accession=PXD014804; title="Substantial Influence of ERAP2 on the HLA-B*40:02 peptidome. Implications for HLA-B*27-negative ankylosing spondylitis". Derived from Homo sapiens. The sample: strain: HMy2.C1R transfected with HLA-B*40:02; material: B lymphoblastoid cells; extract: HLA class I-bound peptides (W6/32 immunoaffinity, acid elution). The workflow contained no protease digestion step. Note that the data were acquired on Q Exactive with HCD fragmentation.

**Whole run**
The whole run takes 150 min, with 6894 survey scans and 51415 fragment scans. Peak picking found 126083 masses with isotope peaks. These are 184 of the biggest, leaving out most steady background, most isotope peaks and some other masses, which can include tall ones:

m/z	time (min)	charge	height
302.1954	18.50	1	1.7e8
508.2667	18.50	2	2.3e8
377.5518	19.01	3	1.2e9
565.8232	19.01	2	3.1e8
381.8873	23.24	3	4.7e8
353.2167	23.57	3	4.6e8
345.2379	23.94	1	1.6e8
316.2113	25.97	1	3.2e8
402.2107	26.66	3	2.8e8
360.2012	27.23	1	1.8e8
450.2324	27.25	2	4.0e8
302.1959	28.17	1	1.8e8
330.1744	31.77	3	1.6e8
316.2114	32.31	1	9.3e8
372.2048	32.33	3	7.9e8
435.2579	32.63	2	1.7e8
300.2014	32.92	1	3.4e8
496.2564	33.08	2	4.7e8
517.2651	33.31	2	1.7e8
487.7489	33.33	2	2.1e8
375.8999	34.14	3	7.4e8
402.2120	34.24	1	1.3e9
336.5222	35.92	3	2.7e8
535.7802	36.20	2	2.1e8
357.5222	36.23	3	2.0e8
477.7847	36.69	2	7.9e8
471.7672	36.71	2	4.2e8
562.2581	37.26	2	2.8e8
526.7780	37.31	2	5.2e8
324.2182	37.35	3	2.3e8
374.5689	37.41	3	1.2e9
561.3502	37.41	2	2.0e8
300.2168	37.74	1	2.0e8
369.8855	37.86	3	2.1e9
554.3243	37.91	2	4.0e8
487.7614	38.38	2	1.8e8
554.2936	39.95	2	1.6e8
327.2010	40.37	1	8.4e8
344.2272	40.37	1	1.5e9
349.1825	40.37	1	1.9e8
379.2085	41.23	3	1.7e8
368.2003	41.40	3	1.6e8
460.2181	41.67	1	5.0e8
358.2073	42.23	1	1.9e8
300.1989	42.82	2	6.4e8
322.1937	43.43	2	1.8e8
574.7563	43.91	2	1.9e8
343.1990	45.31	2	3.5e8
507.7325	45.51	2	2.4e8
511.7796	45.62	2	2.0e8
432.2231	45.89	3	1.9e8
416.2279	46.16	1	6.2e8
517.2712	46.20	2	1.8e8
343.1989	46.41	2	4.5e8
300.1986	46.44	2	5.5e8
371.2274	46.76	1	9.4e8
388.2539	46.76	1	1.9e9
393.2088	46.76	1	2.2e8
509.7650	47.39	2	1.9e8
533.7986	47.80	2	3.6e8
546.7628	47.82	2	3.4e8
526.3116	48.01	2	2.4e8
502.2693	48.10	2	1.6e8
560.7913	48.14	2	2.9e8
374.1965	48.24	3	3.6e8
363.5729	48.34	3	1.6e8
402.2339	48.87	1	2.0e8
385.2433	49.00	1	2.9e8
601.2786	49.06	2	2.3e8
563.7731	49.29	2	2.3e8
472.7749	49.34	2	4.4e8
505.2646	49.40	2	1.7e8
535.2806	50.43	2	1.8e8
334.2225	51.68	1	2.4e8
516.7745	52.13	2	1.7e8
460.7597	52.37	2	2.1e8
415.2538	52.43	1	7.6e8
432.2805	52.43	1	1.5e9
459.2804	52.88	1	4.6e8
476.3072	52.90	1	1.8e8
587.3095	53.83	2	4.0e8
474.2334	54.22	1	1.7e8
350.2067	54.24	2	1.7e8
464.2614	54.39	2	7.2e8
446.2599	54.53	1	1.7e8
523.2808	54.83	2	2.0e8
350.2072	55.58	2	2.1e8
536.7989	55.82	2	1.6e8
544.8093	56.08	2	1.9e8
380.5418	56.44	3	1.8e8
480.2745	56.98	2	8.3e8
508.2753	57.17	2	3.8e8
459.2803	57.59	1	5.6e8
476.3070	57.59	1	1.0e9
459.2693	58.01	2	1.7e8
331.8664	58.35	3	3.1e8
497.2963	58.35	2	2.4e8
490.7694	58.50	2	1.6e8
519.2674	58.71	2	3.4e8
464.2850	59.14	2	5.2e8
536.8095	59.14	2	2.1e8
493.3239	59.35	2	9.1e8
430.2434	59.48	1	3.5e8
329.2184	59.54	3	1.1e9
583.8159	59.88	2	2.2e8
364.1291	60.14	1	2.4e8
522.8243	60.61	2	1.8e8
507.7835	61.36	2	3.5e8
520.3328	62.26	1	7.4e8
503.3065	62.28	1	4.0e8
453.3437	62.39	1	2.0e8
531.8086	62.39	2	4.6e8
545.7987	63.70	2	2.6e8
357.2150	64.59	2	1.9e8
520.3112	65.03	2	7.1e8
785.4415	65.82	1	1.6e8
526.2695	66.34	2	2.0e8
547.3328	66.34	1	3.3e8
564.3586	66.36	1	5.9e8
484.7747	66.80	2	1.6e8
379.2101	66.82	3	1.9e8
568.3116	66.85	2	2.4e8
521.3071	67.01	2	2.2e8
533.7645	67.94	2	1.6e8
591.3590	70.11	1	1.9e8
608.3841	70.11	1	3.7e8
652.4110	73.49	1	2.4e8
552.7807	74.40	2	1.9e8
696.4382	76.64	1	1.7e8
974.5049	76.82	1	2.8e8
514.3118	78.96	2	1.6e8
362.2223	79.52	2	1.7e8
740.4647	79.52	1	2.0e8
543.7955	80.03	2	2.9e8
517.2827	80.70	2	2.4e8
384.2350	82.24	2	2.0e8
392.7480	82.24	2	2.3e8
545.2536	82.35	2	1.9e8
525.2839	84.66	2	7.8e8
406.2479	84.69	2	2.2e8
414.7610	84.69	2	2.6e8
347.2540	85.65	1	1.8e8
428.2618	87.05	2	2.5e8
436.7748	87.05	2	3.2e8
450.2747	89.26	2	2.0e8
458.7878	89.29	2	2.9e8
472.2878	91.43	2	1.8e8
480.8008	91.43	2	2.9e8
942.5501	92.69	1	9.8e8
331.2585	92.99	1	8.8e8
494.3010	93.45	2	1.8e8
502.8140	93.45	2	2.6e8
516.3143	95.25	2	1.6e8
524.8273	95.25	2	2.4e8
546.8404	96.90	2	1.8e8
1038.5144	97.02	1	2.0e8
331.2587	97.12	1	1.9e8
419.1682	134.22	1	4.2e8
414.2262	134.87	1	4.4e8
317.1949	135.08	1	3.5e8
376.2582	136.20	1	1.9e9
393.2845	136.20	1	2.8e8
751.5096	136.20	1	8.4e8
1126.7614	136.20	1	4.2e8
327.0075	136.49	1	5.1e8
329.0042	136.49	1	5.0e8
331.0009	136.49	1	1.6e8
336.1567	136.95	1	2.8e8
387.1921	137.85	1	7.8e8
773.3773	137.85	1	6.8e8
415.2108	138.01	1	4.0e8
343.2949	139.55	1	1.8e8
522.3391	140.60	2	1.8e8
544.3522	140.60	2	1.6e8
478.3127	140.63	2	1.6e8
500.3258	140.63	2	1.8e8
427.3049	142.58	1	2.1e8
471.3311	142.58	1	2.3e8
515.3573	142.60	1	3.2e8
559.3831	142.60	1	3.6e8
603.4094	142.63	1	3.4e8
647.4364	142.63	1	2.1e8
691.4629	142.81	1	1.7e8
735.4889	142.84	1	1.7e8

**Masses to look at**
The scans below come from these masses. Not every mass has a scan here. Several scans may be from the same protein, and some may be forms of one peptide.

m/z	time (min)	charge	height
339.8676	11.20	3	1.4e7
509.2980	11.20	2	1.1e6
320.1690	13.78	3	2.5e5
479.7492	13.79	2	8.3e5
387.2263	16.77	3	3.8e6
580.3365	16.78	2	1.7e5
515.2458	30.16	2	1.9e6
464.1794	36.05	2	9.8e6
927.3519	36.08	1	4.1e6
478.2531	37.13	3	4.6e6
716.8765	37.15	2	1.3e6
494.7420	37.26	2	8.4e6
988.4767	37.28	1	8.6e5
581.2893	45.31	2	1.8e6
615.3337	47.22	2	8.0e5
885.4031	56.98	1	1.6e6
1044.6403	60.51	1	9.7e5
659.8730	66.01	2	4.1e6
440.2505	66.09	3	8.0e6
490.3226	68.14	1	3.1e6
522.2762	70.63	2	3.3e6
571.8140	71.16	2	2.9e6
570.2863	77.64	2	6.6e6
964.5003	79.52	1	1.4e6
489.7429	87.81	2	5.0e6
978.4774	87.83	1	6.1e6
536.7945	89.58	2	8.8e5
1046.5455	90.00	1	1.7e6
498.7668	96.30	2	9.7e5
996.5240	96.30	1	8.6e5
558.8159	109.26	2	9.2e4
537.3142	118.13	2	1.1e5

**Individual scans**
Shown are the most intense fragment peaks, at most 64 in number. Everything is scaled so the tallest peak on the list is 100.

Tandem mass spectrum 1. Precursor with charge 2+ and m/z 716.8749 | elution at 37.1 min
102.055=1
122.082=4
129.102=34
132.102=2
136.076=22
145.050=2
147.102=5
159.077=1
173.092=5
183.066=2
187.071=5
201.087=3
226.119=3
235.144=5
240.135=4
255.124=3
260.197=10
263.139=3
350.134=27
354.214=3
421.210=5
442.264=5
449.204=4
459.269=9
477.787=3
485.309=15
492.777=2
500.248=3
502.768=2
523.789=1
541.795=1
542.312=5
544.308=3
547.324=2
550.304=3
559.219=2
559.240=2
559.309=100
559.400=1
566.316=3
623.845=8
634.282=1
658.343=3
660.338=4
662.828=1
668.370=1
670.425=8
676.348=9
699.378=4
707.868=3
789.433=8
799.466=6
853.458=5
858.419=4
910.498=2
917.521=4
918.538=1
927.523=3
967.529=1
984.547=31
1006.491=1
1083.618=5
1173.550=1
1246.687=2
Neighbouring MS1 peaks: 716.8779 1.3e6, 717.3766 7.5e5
Labelled peaks: 132.102 is y1 +L; 260.197 is y2 +K; 485.309 is y4 +PQ; 670.425 is y6 +GK; 799.466 is y7 +E; 927.523 is y8 +Q; 984.547 is y9 +G; 492.777 is y9^2+; 1083.618 is y10 +V; 542.312 is y10^2+; 1246.687 is y11 +Y; 623.845 is y11^2+; 187.071 is b2 +GE; 350.134 is b3 +Y; 449.204 is b4 +V; 634.282 is b6 +GQ; 1173.550 is b11; 910.498 is y8-NH3; 967.529 is y9-NH3; 159.077 is a2; 421.210 is a4; 707.868 is prec-H2O^2+; 354.214 is internal KPQ; 102.055 is immonium E; 136.076 is immonium Y
Likeliest peptide: GEYVGQEGKPQKL (secure)
From: EKC/KEOPS complex subunit GON7 (GON7, Q9BXV9)

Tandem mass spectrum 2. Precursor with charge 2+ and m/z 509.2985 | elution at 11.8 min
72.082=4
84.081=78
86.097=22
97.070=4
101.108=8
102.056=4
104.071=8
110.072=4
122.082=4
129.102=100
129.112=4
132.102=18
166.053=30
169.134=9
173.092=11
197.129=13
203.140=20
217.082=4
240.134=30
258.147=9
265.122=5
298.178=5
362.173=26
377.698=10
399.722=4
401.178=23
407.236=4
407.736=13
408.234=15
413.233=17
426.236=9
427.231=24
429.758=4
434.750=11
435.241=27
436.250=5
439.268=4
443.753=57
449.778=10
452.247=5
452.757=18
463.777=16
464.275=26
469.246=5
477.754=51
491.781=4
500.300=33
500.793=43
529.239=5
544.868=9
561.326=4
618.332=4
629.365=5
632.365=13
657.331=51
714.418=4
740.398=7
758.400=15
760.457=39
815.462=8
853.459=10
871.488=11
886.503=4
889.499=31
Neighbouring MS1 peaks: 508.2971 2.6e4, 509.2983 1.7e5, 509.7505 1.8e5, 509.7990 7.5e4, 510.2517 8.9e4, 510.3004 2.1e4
Labelled peaks: 132.102 is y1 +L; 203.140 is y2 +A; 561.326 is y5 +KET; 632.365 is y6 +A; 760.457 is y7 +K; 889.499 is y8 +E; 258.147 is b2 +KE; 714.418 is b6; 815.462 is b7 +T; 408.234 is b7^2+; 886.503 is b8 +A; 443.753 is b8^2+; 871.488 is y8-H2O; 436.250 is y8-H2O^2+; 240.134 is b2-H2O; 439.268 is b4-H2O; 399.722 is b7-NH3^2+; 434.750 is b8-H2O^2+; 435.241 is b8-NH3^2+; 101.108 is a1; 500.300 is prec-H2O^2+; 500.793 is prec-NH3^2+; 84.081 is immonium K-NH3; 86.097 is immonium L/I; 102.056 is immonium E
Likeliest peptide: KEKAKETAL (secure)
From: PRELI domain-containing protein 1, mitochondrial (PRELID1, Q9Y255)
Probable co-eluting peptide: REDQKPVM(+15.99)/2 at m/z 509.75, with 166.053 is y1; 265.122 is y2; 362.173 is y3; 401.178 is b3; 529.239 is b4; 618.332 is y5; 657.331 is b5; 853.459 is b7

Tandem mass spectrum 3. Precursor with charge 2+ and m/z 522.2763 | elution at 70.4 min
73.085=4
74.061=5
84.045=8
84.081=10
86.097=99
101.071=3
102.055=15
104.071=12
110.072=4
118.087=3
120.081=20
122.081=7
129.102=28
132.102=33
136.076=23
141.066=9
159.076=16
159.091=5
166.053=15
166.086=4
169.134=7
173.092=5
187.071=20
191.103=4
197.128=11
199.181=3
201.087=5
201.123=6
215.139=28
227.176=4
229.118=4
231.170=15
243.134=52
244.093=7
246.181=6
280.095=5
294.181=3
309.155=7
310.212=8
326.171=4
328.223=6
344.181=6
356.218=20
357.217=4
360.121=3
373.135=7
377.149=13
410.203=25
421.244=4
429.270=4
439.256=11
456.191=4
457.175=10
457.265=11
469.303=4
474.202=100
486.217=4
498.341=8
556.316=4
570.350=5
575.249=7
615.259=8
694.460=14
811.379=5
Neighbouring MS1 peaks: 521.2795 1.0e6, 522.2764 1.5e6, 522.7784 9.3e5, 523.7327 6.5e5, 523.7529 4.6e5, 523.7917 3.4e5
Labelled peaks: 166.053 is y1 +M(+15.99); 280.095 is y2 +N; 377.149 is y3 +P; 474.202 is y4 +P; 575.249 is y5 +T; 243.134 is b2 +IE; 356.218 is b3 +I; 469.303 is b4 +L; 570.350 is b5 +T; 360.121 is y3-NH3; 410.203 is y4-CH4SO; 456.191 is y4-H2O; 457.175 is y4-NH3; 215.139 is a2; 328.223 is a3; 199.181 is internal IL-CO; 227.176 is internal IL; 309.155 is internal PPN; 457.265 is internal EILT; 74.061 is immonium T; 84.045 is immonium E-H2O; 86.097 is immonium L/I; 102.055 is immonium E
Likeliest peptide: IEILTPPNM(+15.99) (secure)
From: Interleukin-3 receptor subunit alpha (IL3RA, P26951)

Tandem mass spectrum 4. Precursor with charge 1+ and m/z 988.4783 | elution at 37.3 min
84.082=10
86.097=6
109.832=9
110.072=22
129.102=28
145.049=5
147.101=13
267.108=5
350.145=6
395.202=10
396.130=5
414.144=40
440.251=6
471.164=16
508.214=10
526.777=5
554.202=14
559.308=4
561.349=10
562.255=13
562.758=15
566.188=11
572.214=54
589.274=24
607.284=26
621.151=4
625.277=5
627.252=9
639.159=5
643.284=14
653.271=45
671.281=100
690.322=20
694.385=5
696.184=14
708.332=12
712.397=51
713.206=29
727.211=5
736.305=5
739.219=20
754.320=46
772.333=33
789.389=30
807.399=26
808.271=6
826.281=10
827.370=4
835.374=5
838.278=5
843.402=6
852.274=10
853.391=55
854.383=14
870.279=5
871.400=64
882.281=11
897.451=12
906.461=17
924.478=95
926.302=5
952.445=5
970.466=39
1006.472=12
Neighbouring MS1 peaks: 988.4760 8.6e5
Labelled peaks: 712.397 is y7; 414.144 is b3 +M(+15.99)EH; 471.164 is b4 +G; 572.214 is b5 +T; 671.281 is b6 +V; 772.333 is b7 +T; 871.400 is b8 +V; 694.385 is y7-H2O; 350.145 is b3-CH4SO; 508.214 is b5-CH4SO; 554.202 is b5-H2O; 607.284 is b6-CH4SO; 653.271 is b6-H2O; 708.332 is b7-CH4SO; 754.320 is b7-H2O; 807.399 is b8-CH4SO; 853.391 is b8-H2O; 643.284 is a6; 843.402 is a8; 924.478 is prec-CH4SO; 970.466 is prec-H2O; 267.108 is internal EH; 395.202 is internal HGTV; 110.072 is immonium H
Likeliest peptide: M(+15.99)EHGTVTVV (secure)
From: Cell division control protein 45 homolog (CDC45, O75419)

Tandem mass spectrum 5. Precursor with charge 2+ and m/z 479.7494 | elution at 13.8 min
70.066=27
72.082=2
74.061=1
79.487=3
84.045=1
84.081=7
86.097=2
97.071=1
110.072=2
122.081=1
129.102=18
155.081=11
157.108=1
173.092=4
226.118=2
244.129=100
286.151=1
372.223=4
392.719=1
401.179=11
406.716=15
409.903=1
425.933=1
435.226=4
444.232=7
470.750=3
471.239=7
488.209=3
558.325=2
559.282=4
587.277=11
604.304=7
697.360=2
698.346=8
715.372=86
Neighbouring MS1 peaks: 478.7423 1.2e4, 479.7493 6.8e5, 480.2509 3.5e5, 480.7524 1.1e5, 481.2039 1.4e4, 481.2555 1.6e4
Labelled peaks: 244.129 is y3 +PGA; 372.223 is y4 +K; 558.325 is y6 +SV; 286.151 is b2 +RE; 401.179 is b3 +D; 488.209 is b4 +S; 587.277 is b5 +V; 715.372 is b6 +K; 406.716 is b7^2+ +P; 435.226 is b8^2+ +G; 226.118 is y3-H2O; 697.360 is b6-H2O; 698.346 is b6-NH3; 559.282 is a5; 470.750 is prec-H2O^2+; 471.239 is prec-NH3^2+; 155.081 is internal PG; 70.066 is immonium P; 72.082 is immonium V; 84.045 is immonium E-H2O; 84.081 is immonium K-NH3
Likeliest peptide: REDSVKPGA (secure)
From: Heterogeneous nuclear ribonucleoprotein A3 (HNRNPA3, P51991)

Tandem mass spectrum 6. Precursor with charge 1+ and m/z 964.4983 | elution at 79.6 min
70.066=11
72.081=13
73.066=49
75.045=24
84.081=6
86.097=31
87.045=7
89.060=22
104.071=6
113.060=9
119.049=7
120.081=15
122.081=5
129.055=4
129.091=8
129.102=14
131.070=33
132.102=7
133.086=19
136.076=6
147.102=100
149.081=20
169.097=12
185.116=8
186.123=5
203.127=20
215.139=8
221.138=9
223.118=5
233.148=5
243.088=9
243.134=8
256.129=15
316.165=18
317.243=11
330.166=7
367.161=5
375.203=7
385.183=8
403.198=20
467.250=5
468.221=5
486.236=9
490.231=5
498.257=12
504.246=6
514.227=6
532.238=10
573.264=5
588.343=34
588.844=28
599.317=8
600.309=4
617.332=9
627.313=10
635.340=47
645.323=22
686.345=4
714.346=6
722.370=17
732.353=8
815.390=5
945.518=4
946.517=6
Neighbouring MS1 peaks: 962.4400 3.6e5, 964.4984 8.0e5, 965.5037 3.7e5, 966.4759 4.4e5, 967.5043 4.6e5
Labelled peaks: 132.102 is y1 +L; 233.148 is y2 +T; 467.250 is y4 +FS; 635.340 is y6 +PA; 722.370 is y7 +S; 243.134 is b2 +IE; 330.166 is b3 +S; 498.257 is b5 +PA; 645.323 is b6 +F; 732.353 is b7 +S; 617.332 is y6-H2O; 627.313 is b6-H2O; 714.346 is b7-H2O; 815.390 is b8-H2O; 215.139 is a2; 256.129 is internal SPA; 316.165 is internal PAF; 403.198 is internal SPAF; 504.246 is internal PAFST; 70.066 is immonium P; 86.097 is immonium L/I; 120.081 is immonium F
Likeliest peptide: IESPAFSTL (secure)
From: B-cell scaffold protein with ankyrin repeats (BANK1, Q8NDB2)

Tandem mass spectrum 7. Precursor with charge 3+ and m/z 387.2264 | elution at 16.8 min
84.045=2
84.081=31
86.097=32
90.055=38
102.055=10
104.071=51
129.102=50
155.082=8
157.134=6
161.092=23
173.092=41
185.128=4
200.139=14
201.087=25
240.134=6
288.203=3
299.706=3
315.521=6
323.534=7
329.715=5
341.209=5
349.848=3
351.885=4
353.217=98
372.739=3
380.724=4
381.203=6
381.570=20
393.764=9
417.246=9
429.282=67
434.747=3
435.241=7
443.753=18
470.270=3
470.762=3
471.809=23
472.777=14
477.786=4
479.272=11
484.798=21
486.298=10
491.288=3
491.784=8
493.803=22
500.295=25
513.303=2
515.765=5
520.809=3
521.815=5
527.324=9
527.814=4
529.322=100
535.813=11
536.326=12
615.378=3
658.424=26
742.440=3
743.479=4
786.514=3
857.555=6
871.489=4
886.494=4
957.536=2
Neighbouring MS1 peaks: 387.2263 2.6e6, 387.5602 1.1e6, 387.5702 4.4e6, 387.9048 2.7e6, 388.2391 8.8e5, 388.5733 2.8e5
Labelled peaks: 90.055 is y1 +A; 161.092 is y2 +A; 886.494 is b8; 443.753 is b8^2+; 500.295 is b9^2+ +L; 535.813 is b10^2+ +A; 240.134 is b2-H2O; 434.747 is b8-H2O^2+; 435.241 is b8-NH3^2+; 491.288 is b9-H2O^2+; 491.784 is b9-NH3^2+; 84.045 is immonium E-H2O; 84.081 is immonium K-NH3; 86.097 is immonium L/I; 102.055 is immonium E
Likeliest peptide: KEKAKETALAA (probable)
From: PRELI domain-containing protein 1, mitochondrial (PRELID1, Q9Y255)

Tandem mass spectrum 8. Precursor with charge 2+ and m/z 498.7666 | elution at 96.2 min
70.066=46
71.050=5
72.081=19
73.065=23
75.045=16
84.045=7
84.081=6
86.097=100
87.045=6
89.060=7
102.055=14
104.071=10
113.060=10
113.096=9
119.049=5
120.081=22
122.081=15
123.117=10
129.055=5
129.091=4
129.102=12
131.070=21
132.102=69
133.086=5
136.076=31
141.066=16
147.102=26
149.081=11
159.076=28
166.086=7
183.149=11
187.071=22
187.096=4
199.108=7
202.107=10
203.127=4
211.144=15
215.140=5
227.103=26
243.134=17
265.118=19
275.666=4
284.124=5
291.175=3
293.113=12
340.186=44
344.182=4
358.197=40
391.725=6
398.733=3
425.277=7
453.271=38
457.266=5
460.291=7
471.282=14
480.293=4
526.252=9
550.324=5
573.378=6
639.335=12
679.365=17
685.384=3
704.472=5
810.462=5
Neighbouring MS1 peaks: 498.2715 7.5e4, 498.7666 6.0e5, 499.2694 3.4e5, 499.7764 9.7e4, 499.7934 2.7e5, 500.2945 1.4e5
Labelled peaks: 132.102 is y1 +L; 358.197 is y3 +PE; 471.282 is y4 +L; 810.462 is y7 +PLE; 187.071 is b2 +GE; 284.124 is b3 +P; 526.252 is b5 +LE; 639.335 is b6 +L; 243.134 is y2-H2O; 340.186 is y3-H2O; 453.271 is y4-H2O; 159.076 is a2; 183.149 is internal PL-CO; 199.108 is internal EP-CO; 211.144 is internal PL; 227.103 is internal EP; 550.324 is internal PLELP; 679.365 is internal PLELPE; 70.066 is immonium P; 84.045 is immonium E-H2O; 86.097 is immonium L/I; 102.055 is immonium E
Likeliest peptide: GEPLELPEL (secure)
From: Condensin complex subunit 2 (NCAPH, Q15003)

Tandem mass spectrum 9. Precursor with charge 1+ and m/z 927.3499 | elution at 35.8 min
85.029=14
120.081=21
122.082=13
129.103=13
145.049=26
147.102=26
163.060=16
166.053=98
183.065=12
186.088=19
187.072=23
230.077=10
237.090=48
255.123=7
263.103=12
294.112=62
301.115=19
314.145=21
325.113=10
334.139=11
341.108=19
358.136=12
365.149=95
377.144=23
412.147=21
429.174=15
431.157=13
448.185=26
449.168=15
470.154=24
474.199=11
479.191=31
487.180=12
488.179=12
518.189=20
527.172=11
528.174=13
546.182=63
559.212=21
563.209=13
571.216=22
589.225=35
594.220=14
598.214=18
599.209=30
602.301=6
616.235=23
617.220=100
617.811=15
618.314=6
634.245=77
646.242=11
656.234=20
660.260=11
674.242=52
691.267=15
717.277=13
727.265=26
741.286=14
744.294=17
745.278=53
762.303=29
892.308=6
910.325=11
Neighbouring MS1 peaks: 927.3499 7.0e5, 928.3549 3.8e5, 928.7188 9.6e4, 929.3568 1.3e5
Labelled peaks: 166.053 is y1 +M(+15.99); 237.090 is y2 +A; 294.112 is y3 +G; 365.149 is y4 +A; 479.191 is y5 +N; 594.220 is y6 +D; 741.286 is y7 +F; 187.072 is b2 +GE; 334.139 is b3 +F; 449.168 is b4 +D; 563.209 is b5 +N; 634.245 is b6 +A; 691.267 is b7 +G; 762.303 is b8 +A; 431.157 is b4-H2O; 546.182 is b5-NH3; 616.235 is b6-H2O; 617.220 is b6-NH3; 674.242 is b7-NH3; 744.294 is b8-H2O; 745.278 is b8-NH3; 910.325 is prec-NH3; 186.088 is internal NA; 230.077 is internal DN; 263.103 is internal FD; 301.115 is internal DNA; 314.145 is internal NAGA; 358.136 is internal DNAG; 377.144 is internal FDN; 448.185 is internal FDNA; 120.081 is immonium F
Likeliest peptide: GEFDNAGAM(+15.99) (secure)
From: Serine/threonine-protein phosphatase PP1-alpha catalytic subunit (PPP1CA, P62136) (or a close relative)

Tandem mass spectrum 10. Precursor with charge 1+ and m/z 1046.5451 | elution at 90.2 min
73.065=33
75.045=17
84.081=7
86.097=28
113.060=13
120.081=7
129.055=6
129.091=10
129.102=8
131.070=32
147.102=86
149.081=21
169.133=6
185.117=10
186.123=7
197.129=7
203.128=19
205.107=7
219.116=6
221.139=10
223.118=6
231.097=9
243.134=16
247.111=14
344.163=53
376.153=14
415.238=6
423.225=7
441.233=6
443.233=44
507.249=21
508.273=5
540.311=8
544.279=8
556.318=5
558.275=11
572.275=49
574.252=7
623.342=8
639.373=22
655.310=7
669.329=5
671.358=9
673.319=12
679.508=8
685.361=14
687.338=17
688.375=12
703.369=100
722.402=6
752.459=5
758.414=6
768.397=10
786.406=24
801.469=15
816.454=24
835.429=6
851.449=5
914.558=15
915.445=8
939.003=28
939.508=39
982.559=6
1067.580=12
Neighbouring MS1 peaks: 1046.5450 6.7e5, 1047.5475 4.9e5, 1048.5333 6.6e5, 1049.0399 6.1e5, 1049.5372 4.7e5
Labelled peaks: 507.249 is y4; 703.369 is y6 +PV; 816.454 is y7 +L; 231.097 is b2 +TE; 441.233 is b4 +LP; 687.338 is b6 +VM(+15.99); 786.406 is b7 +V; 915.445 is b8 +E; 243.134 is y2-H2O; 639.373 is y6-CH4SO; 685.361 is y6-H2O; 752.459 is y7-CH4SO; 423.225 is b4-H2O; 623.342 is b6-CH4SO; 669.329 is b6-H2O; 768.397 is b7-H2O; 851.449 is b8-CH4SO; 758.414 is a7; 344.163 is internal PVM(+15.99); 376.153 is internal M(+15.99)VE; 443.233 is internal PVM(+15.99)V; 572.275 is internal PVM(+15.99)VE; 86.097 is immonium L/I
Likeliest peptide: TELPVM(+15.99)VEL (secure)
From: Glutamine--fructose-6-phosphate aminotransferase [isomerizing] 1 (GFPT1, Q06210) (or a close relative)

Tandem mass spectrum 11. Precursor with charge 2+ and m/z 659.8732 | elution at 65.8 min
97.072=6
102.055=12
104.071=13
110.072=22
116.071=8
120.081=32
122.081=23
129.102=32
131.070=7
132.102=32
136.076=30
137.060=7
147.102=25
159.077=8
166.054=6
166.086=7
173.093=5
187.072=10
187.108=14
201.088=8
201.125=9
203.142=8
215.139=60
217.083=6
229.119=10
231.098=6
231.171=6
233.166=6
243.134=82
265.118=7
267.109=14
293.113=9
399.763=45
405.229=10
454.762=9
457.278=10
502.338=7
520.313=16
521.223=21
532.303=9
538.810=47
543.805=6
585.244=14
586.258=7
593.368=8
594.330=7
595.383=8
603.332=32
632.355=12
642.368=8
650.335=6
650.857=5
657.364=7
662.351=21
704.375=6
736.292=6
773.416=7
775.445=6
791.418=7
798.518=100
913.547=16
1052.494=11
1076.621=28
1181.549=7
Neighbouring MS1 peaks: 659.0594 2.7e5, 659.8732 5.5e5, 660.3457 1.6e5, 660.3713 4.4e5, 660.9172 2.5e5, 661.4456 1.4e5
Labelled peaks: 132.102 is y1 +L; 502.338 is y4 +RIT; 798.518 is y7 +PAK; 399.763 is y7^2+; 913.547 is y8 +D; 457.278 is y8^2+; 1076.621 is y9 +Y; 538.810 is y9^2+; 603.332 is y10^2+ +E; 243.134 is b2 +LE; 521.223 is b4 +YD; 543.805 is b9^2+; 594.330 is b10^2+ +T; 215.139 is a2; 265.118 is internal EY-CO; 293.113 is internal EY; 102.055 is immonium E; 136.076 is immonium Y
Likeliest peptide: LEYDPAKRITL (secure)
From: Dual specificity protein kinase CLK1 (CLK1, P49759)

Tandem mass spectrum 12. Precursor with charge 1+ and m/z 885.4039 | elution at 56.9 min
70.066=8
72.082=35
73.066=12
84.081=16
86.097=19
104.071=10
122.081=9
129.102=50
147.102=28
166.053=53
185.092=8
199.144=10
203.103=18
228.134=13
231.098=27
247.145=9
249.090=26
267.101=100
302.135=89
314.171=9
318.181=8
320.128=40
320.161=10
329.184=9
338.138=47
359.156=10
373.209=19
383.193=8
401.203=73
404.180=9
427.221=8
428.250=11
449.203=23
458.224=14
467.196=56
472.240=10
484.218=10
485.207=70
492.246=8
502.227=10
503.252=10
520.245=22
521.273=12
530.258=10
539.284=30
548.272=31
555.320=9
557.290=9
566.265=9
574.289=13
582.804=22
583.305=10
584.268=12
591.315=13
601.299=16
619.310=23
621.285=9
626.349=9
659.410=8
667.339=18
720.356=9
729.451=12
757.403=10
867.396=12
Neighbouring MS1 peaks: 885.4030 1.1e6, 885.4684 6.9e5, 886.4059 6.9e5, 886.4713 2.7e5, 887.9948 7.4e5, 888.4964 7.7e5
Labelled peaks: 166.053 is y1 +M(+15.99); 267.101 is y2 +T; 338.138 is y3 +A; 485.207 is y4 +F; 302.135 is b3 +SDV; 401.203 is b4 +V; 548.272 is b5 +F; 619.310 is b6 +A; 720.356 is b7 +T; 203.103 is y2-CH4SO; 249.090 is y2-H2O; 320.128 is y3-H2O; 467.196 is y4-H2O; 566.265 is y5-H2O; 383.193 is b4-H2O; 530.258 is b5-H2O; 601.299 is b6-H2O; 373.209 is a4; 591.315 is a6; 867.396 is prec-H2O; 199.144 is internal VV; 247.145 is internal VF; 314.171 is internal DVV; 318.181 is internal VFA; 320.161 is internal FAT; 72.082 is immonium V
Likeliest peptide: SDVVFATM(+15.99) (secure)
From: Cell division control protein 45 homolog (CDC45, O75419)

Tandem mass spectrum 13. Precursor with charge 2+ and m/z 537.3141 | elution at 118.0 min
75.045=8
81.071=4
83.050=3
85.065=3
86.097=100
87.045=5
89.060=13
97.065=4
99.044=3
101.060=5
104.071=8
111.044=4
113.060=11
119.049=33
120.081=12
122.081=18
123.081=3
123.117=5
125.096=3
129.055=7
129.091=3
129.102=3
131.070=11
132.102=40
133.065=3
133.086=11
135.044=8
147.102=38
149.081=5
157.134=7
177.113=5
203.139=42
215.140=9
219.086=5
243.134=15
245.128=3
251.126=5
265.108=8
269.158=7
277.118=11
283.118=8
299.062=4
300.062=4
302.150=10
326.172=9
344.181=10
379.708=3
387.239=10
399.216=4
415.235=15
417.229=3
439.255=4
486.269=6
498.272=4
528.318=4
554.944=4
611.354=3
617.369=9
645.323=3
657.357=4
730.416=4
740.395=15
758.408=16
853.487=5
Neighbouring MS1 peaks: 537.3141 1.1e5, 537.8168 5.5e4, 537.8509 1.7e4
Labelled peaks: 132.102 is y1 +L; 203.139 is y2 +A; 617.369 is y6; 243.134 is b2 +LE; 344.181 is b3 +T; 758.408 is b7; 326.172 is b3-H2O; 439.255 is b4-H2O; 740.395 is b7-H2O; 853.487 is b8-H2O; 215.140 is a2; 730.416 is a7; 245.128 is internal PF; 302.150 is internal PFG; 415.235 is internal LPFG; 486.269 is internal PFGIA; 86.097 is immonium L/I; 120.081 is immonium F
Likeliest peptide: LETLPFGIAL (secure)
From: Anaphase-promoting complex subunit 1 (ANAPC1, Q9H1A4)

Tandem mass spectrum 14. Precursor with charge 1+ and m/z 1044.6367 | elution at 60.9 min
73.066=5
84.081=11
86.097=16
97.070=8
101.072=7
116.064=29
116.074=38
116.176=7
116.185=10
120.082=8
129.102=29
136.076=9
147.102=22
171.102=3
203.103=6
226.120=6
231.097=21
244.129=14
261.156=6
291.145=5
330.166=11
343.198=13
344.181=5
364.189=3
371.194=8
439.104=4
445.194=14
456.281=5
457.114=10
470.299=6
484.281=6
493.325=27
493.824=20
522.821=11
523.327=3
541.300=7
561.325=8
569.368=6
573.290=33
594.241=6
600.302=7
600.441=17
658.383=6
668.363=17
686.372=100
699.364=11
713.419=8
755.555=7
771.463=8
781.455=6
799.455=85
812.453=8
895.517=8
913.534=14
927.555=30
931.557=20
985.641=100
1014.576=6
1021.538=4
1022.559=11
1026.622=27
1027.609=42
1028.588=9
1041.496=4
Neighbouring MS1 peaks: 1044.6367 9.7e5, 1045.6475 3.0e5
Labelled peaks: 600.441 is y5; 231.097 is b2 +TE; 330.166 is b3 +V; 445.194 is b4 +D; 573.290 is b5 +K; 686.372 is b6 +I; 799.455 is b7 +L; 927.555 is b8 +K; 668.363 is b6-H2O; 203.103 is a2; 771.463 is a7; 1026.622 is prec-H2O; 1027.609 is prec-NH3; 244.129 is internal DK; 343.198 is internal VDK; 456.281 is internal VDKI; 470.299 is internal DKIL; 84.081 is immonium K-NH3; 86.097 is immonium L/I
Likeliest peptide: TEVDKILKV (probable)
From: Probable ATP-dependent RNA helicase DDX47 (DDX47, Q9H0S4)

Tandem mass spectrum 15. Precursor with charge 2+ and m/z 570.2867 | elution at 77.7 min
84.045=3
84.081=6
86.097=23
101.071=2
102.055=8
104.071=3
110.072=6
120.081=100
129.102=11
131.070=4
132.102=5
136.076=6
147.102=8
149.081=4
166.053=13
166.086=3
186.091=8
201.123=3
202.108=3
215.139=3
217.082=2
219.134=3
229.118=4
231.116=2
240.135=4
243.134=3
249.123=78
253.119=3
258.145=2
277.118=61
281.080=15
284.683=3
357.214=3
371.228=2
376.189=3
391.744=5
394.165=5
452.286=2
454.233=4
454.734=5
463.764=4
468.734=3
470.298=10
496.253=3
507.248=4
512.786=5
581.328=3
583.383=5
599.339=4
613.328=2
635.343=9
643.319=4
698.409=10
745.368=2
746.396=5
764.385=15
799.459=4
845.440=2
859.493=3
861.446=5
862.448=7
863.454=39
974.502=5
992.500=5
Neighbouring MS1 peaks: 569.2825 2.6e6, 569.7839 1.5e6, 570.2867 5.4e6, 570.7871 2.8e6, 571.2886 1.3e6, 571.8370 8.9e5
Labelled peaks: 166.053 is y1 +M(+15.99); 281.080 is y2 +D; 394.165 is y3 +L; 507.248 is y4 +I; 635.343 is y5 +K; 764.385 is y6 +E; 863.454 is y7 +V; 992.500 is y8 +E; 277.118 is b2 +FE; 376.189 is b3 +V; 859.493 is b7; 217.082 is y2-CH4SO; 799.459 is y7-CH4SO; 845.440 is y7-H2O; 249.123 is a2; 201.123 is internal EV-CO; 229.118 is internal EV; 240.135 is internal EK-H2O; 258.145 is internal EK; 357.214 is internal VEK; 371.228 is internal EKI; 470.298 is internal VEKI; 84.045 is immonium E-H2O; 84.081 is immonium K-NH3; 86.097 is immonium L/I; 102.055 is immonium E; 120.081 is immonium F
Likeliest peptide: FEVEKILDM(+15.99) (secure)
From: M-phase phosphoprotein 8 (MPHOSPH8, Q99549)

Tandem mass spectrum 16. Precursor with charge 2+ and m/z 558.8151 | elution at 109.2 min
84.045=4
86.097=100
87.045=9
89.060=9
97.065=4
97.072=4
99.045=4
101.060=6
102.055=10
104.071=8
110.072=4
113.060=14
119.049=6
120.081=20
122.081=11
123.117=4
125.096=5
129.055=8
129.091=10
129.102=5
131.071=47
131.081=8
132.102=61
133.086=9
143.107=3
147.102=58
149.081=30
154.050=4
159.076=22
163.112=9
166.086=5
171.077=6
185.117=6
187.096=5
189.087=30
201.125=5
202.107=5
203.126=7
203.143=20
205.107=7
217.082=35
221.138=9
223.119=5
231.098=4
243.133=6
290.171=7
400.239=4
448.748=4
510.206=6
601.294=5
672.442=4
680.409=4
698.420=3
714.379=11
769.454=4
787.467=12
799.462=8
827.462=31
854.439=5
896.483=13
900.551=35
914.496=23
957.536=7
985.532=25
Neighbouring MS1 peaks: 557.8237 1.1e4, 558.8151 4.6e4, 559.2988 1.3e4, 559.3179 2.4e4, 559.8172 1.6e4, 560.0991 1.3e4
Labelled peaks: 132.102 is y1 +L; 290.171 is y3 +SA; 672.442 is y6 +RLL; 787.467 is y7 +D; 900.551 is y8 +L; 217.082 is b2 +SE; 601.294 is b5 +LDR; 714.379 is b6 +L; 827.462 is b7 +L; 914.496 is b8 +S; 985.532 is b9 +A; 769.454 is y7-H2O; 896.483 is b8-H2O; 448.748 is b8-H2O^2+; 189.087 is a2; 799.462 is a7; 957.536 is a9; 131.081 is internal SA-CO; 159.076 is internal SA; 201.125 is internal LS; 243.133 is internal EL; 84.045 is immonium E-H2O; 86.097 is immonium L/I; 102.055 is immonium E
Likeliest peptide: SELDRLLSAL (secure)
From: Pleckstrin homology domain-containing family M member 2 (PLEKHM2, Q8IWE5)

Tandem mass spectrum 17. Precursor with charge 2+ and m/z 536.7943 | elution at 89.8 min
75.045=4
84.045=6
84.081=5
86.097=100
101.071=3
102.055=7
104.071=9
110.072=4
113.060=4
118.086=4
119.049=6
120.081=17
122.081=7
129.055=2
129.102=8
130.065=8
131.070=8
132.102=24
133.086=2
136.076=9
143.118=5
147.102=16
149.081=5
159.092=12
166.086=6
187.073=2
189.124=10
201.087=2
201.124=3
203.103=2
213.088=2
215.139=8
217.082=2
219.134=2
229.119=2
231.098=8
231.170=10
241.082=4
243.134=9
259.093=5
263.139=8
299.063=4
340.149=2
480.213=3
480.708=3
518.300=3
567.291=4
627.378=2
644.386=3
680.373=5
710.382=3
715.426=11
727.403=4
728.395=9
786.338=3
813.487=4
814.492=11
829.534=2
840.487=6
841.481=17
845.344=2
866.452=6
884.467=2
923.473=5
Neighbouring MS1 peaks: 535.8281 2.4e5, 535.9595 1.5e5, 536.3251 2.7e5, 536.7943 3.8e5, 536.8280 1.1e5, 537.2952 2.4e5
Labelled peaks: 132.102 is y1 +I; 189.124 is y2 +G; 644.386 is y5 +RLW; 715.426 is y6 +A; 814.492 is y7 +V; 259.093 is b2 +EE; 884.467 is b7; 241.082 is b2-H2O; 340.149 is b3-H2O; 567.291 is b5-H2O; 680.373 is b6-H2O; 866.452 is b7-H2O; 923.473 is b8-H2O; 102.055 is a1; 231.098 is a2; 201.124 is internal EV-CO; 229.119 is internal EV; 84.045 is immonium E-H2O; 86.097 is immonium L/I; 159.092 is immonium W
Likeliest peptide: EEVARLWGI (probable) or EEVARLWGL (outside chance)
Leucine and isoleucine cannot be told apart here.
From: ETS domain-containing protein Elk-4 (ELK4, P28324) (or a close relative)

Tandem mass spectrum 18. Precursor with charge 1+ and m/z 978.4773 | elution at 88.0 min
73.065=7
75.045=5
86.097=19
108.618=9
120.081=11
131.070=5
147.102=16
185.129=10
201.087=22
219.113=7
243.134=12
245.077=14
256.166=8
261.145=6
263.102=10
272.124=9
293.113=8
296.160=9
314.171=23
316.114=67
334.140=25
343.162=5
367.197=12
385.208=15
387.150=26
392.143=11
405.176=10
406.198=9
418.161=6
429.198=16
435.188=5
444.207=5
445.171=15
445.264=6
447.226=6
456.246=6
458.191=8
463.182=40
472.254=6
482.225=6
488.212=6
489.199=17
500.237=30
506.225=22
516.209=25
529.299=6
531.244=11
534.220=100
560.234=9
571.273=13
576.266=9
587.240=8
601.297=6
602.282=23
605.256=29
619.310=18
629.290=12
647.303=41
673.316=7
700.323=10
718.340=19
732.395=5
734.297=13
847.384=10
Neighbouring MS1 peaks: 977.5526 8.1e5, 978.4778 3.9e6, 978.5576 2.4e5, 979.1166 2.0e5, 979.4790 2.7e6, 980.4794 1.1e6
Labelled peaks: 261.145 is y2 +EL; 445.264 is y4 +IA; 219.113 is b2 +AF; 334.140 is b3 +D; 463.182 is b4 +E; 534.220 is b5 +A; 647.303 is b6 +I; 718.340 is b7 +A; 847.384 is b8 +E; 243.134 is y2-H2O; 314.171 is y3-H2O; 445.171 is b4-H2O; 516.209 is b5-H2O; 629.290 is b6-H2O; 700.323 is b7-H2O; 435.188 is a4; 506.225 is a5; 619.310 is a6; 256.166 is internal AIA; 316.114 is internal DEA; 385.208 is internal EAIA; 392.143 is internal FDE; 429.198 is internal DEAI; 86.097 is immonium L/I; 120.081 is immonium F
Likeliest peptide: AFDEAIAEL (secure)
From: 14-3-3 protein zeta/delta (YWHAZ, P63104) (or a close relative)

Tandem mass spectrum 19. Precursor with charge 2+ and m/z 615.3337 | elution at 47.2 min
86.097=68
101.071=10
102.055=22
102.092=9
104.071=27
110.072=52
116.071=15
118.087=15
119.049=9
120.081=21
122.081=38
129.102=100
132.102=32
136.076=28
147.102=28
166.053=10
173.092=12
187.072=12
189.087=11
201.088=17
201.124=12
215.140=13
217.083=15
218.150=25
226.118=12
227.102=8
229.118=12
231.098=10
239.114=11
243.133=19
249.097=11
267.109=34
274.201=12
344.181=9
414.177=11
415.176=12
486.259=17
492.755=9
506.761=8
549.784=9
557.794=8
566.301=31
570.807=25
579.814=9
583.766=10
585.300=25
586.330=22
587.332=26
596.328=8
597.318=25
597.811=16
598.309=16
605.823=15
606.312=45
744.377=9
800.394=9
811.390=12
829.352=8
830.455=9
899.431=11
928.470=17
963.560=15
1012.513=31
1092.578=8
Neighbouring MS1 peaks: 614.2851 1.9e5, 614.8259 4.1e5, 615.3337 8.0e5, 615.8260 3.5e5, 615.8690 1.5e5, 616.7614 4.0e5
Labelled peaks: 218.150 is y2 +KA; 963.560 is y8; 267.109 is b2 +HE; 414.177 is b3 +F; 899.431 is b7; 1012.513 is b8 +L; 506.761 is b8^2+; 570.807 is b9^2+ +K; 201.124 is y2-NH3; 249.097 is b2-H2O; 239.114 is a2; 486.259 is internal EKDI; 86.097 is immonium L/I; 102.055 is immonium E; 110.072 is immonium H; 120.081 is immonium F
Likeliest peptide: HEFEKDILKA (probable)
From: Cilia- and flagella-associated protein 263 (CFAP263, Q9H0I3)

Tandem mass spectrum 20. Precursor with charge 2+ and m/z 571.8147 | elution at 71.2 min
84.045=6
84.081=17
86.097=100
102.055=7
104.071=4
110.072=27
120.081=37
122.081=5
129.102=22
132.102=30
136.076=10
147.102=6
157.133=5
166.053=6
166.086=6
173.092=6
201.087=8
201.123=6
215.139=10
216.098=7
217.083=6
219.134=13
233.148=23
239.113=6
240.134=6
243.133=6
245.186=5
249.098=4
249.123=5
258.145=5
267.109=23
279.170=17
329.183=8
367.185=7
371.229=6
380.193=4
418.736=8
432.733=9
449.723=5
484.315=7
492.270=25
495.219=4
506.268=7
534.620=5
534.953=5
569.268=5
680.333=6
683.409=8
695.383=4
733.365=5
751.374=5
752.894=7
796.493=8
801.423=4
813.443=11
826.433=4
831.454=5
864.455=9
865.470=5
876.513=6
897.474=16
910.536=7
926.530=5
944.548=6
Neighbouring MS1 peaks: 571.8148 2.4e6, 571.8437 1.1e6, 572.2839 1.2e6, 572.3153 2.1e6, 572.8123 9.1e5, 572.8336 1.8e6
Labelled peaks: 132.102 is y1 +L; 279.170 is y2 +F; 876.513 is y8; 267.109 is b2 +HE; 380.193 is b3 +I; 495.219 is b4 +D; 680.333 is b6 +GK; 751.374 is b7 +A; 864.455 is b8 +L; 432.733 is b8^2+; 506.268 is b9^2+ +F; 249.098 is b2-H2O; 733.365 is b7-H2O; 367.185 is b7-H2O^2+; 239.113 is a2; 215.139 is internal EI-CO; 243.133 is internal EI; 84.045 is immonium E-H2O; 84.081 is immonium K-NH3; 86.097 is immonium L/I; 102.055 is immonium E; 110.072 is immonium H; 120.081 is immonium F
Likeliest peptide: HEIDGKALFL (secure)
From: Sex comb on midleg-like protein 2 (SCML2, Q9UQR0)

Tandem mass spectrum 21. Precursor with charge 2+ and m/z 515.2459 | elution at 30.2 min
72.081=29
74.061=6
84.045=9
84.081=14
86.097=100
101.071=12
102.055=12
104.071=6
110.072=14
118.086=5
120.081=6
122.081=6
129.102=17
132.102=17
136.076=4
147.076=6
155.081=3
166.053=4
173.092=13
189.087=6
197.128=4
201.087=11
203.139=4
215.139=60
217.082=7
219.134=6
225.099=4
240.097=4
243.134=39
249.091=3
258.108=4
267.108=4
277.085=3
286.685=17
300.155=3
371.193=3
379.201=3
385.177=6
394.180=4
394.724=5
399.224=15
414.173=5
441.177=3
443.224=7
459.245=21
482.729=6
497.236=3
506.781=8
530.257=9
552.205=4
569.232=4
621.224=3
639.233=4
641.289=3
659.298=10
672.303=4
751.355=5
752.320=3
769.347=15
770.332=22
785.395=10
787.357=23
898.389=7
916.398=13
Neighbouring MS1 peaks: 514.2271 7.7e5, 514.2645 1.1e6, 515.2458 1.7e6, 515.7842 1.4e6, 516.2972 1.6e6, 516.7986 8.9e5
Labelled peaks: 132.102 is y1 +L; 219.134 is y2 +S; 443.224 is y4 +HS; 530.257 is y5 +S; 659.298 is y6 +E; 787.357 is y7 +Q; 394.180 is y7^2+; 916.398 is y8 +E; 243.134 is b2 +LE; 371.193 is b3 +Q; 898.389 is b8; 641.289 is y6-H2O; 769.347 is y7-H2O; 770.332 is y7-NH3; 385.177 is y7-H2O^2+; 215.139 is a2; 189.087 is internal ES-CO; 217.082 is internal ES; 225.099 is internal SH; 240.097 is internal EQ-H2O; 258.108 is internal EQ; 84.045 is immonium E-H2O; 86.097 is immonium L/I; 101.071 is immonium Q; 102.055 is immonium E; 110.072 is immonium H
Likeliest peptide: LEQESHSSL (secure)
From: Ubiquitin carboxyl-terminal hydrolase 34 (USP34, Q70CQ2)

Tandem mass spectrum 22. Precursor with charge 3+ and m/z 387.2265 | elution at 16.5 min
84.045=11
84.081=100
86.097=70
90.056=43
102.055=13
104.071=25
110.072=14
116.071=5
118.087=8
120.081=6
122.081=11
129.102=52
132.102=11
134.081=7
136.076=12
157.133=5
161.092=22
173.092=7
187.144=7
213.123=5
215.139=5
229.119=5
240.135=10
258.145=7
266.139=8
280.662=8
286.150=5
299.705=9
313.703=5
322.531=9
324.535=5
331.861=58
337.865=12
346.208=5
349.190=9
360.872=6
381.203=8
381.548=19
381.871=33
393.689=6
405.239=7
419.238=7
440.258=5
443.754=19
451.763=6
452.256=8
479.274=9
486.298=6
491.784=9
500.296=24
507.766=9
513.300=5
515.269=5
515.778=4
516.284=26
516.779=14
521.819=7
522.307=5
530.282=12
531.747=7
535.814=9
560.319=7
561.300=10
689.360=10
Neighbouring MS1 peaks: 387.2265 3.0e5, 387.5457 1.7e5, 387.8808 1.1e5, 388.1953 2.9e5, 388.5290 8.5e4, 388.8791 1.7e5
The same precursor as scan 7 and at about the same time. Recurring here: scan 7's b8^2+, b9^2+, b10^2+, y1 and y2.
Labelled peaks: 90.056 is y1 +A; 161.092 is y2 +A; 258.145 is b2 +KE; 443.754 is b8^2+; 500.296 is b9^2+ +L; 535.814 is b10^2+ +A; 240.135 is b2-H2O; 491.784 is b9-NH3^2+; 381.548 is prec-NH3^3+; 84.045 is immonium E-H2O; 84.081 is immonium K-NH3; 86.097 is immonium L/I; 102.055 is immonium E
Likeliest peptide: KEKAKETALAA (secure)
From: PRELI domain-containing protein 1, mitochondrial (PRELID1, Q9Y255)

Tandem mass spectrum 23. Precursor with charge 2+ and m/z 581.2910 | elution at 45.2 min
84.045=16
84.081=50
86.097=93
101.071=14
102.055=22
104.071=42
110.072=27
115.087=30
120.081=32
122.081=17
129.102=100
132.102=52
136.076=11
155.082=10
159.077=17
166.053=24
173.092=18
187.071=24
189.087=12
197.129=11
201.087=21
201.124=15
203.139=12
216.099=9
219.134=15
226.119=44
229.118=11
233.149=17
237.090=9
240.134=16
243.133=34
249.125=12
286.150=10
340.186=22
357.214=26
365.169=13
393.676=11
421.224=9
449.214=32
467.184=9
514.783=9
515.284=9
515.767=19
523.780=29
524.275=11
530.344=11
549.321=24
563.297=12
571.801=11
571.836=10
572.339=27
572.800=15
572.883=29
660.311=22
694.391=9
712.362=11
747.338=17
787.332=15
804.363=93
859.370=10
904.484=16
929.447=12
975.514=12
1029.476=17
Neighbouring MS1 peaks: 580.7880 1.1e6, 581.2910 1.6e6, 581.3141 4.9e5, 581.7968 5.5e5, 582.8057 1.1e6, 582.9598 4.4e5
Labelled peaks: 132.102 is y1 +L; 233.149 is y2 +T; 904.484 is y8; 975.514 is y9 +A; 187.071 is b2 +GE; 929.447 is b9; 159.077 is a2; 84.045 is immonium E-H2O; 86.097 is immonium L/I; 102.055 is immonium E
Likeliest peptide: GEASAERVETL (outside chance)
From: tRNA (guanosine(18)-2'-O)-methyltransferase TARBP1 (TARBP1, Q13395), if the peptide is right

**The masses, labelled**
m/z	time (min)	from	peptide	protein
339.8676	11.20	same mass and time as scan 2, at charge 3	KEKAKETAL	PRELID1
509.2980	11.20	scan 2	KEKAKETAL	PRELID1
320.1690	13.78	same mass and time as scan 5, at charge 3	REDSVKPGA	HNRNPA3
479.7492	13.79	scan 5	REDSVKPGA	HNRNPA3
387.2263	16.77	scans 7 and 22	KEKAKETALAA	PRELID1
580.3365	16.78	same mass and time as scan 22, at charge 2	KEKAKETALAA	PRELID1
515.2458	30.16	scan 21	LEQESHSSL	USP34
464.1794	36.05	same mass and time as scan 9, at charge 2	GEFDNAGAM(+15.99)	PPP1CA (or a close relative)
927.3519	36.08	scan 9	GEFDNAGAM(+15.99)	PPP1CA (or a close relative)
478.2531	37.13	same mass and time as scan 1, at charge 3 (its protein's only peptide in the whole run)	GEYVGQEGKPQKL	GON7 (rests on one peptide)
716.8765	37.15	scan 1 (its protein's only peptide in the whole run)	GEYVGQEGKPQKL	GON7 (rests on one peptide)
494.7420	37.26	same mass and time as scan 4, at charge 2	M(+15.99)EHGTVTVV	CDC45
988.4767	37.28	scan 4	M(+15.99)EHGTVTVV	CDC45
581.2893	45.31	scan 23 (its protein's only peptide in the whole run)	GEASAERVETL (only a guess)	TARBP1, if the peptide is right (rests on one peptide)
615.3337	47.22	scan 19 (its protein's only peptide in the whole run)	HEFEKDILKA	CFAP263 (rests on one peptide)
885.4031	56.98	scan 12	SDVVFATM(+15.99)	CDC45
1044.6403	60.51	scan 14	TEVDKILKV	DDX47
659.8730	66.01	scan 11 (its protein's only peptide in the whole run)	LEYDPAKRITL	CLK1 (rests on one peptide)
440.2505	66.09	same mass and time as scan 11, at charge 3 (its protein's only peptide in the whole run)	LEYDPAKRITL	CLK1 (rests on one peptide)
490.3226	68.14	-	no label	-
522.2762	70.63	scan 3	IEILTPPNM(+15.99)	IL3RA
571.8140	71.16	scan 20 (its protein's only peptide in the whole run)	HEIDGKALFL	SCML2 (rests on one peptide)
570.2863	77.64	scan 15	FEVEKILDM(+15.99)	MPHOSPH8
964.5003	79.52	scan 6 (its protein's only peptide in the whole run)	IESPAFSTL	BANK1 (rests on one peptide)
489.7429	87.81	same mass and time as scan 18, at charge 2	AFDEAIAEL	YWHAZ (or a close relative)
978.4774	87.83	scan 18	AFDEAIAEL	YWHAZ (or a close relative)
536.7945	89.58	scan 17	EEVARLWGI	ELK4 (or a close relative)
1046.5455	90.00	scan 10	TELPVM(+15.99)VEL	GFPT1 (or a close relative)
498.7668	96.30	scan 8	GEPLELPEL	NCAPH
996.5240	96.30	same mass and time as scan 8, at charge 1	GEPLELPEL	NCAPH
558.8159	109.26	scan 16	SELDRLLSAL	PLEKHM2
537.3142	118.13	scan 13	LETLPFGIAL	ANAPC1

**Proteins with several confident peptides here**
- Scans 2, 7 and 22: 2 peptides of PRELI domain-containing protein 1, mitochondrial (PRELID1, Q9Y255). These scans cover residues 186-196 of its 219 residues.
- Scans 4 and 12: 2 peptides of Cell division control protein 45 homolog (CDC45, O75419). These scans cover residues 374-381 and 499-507 of its 566 residues.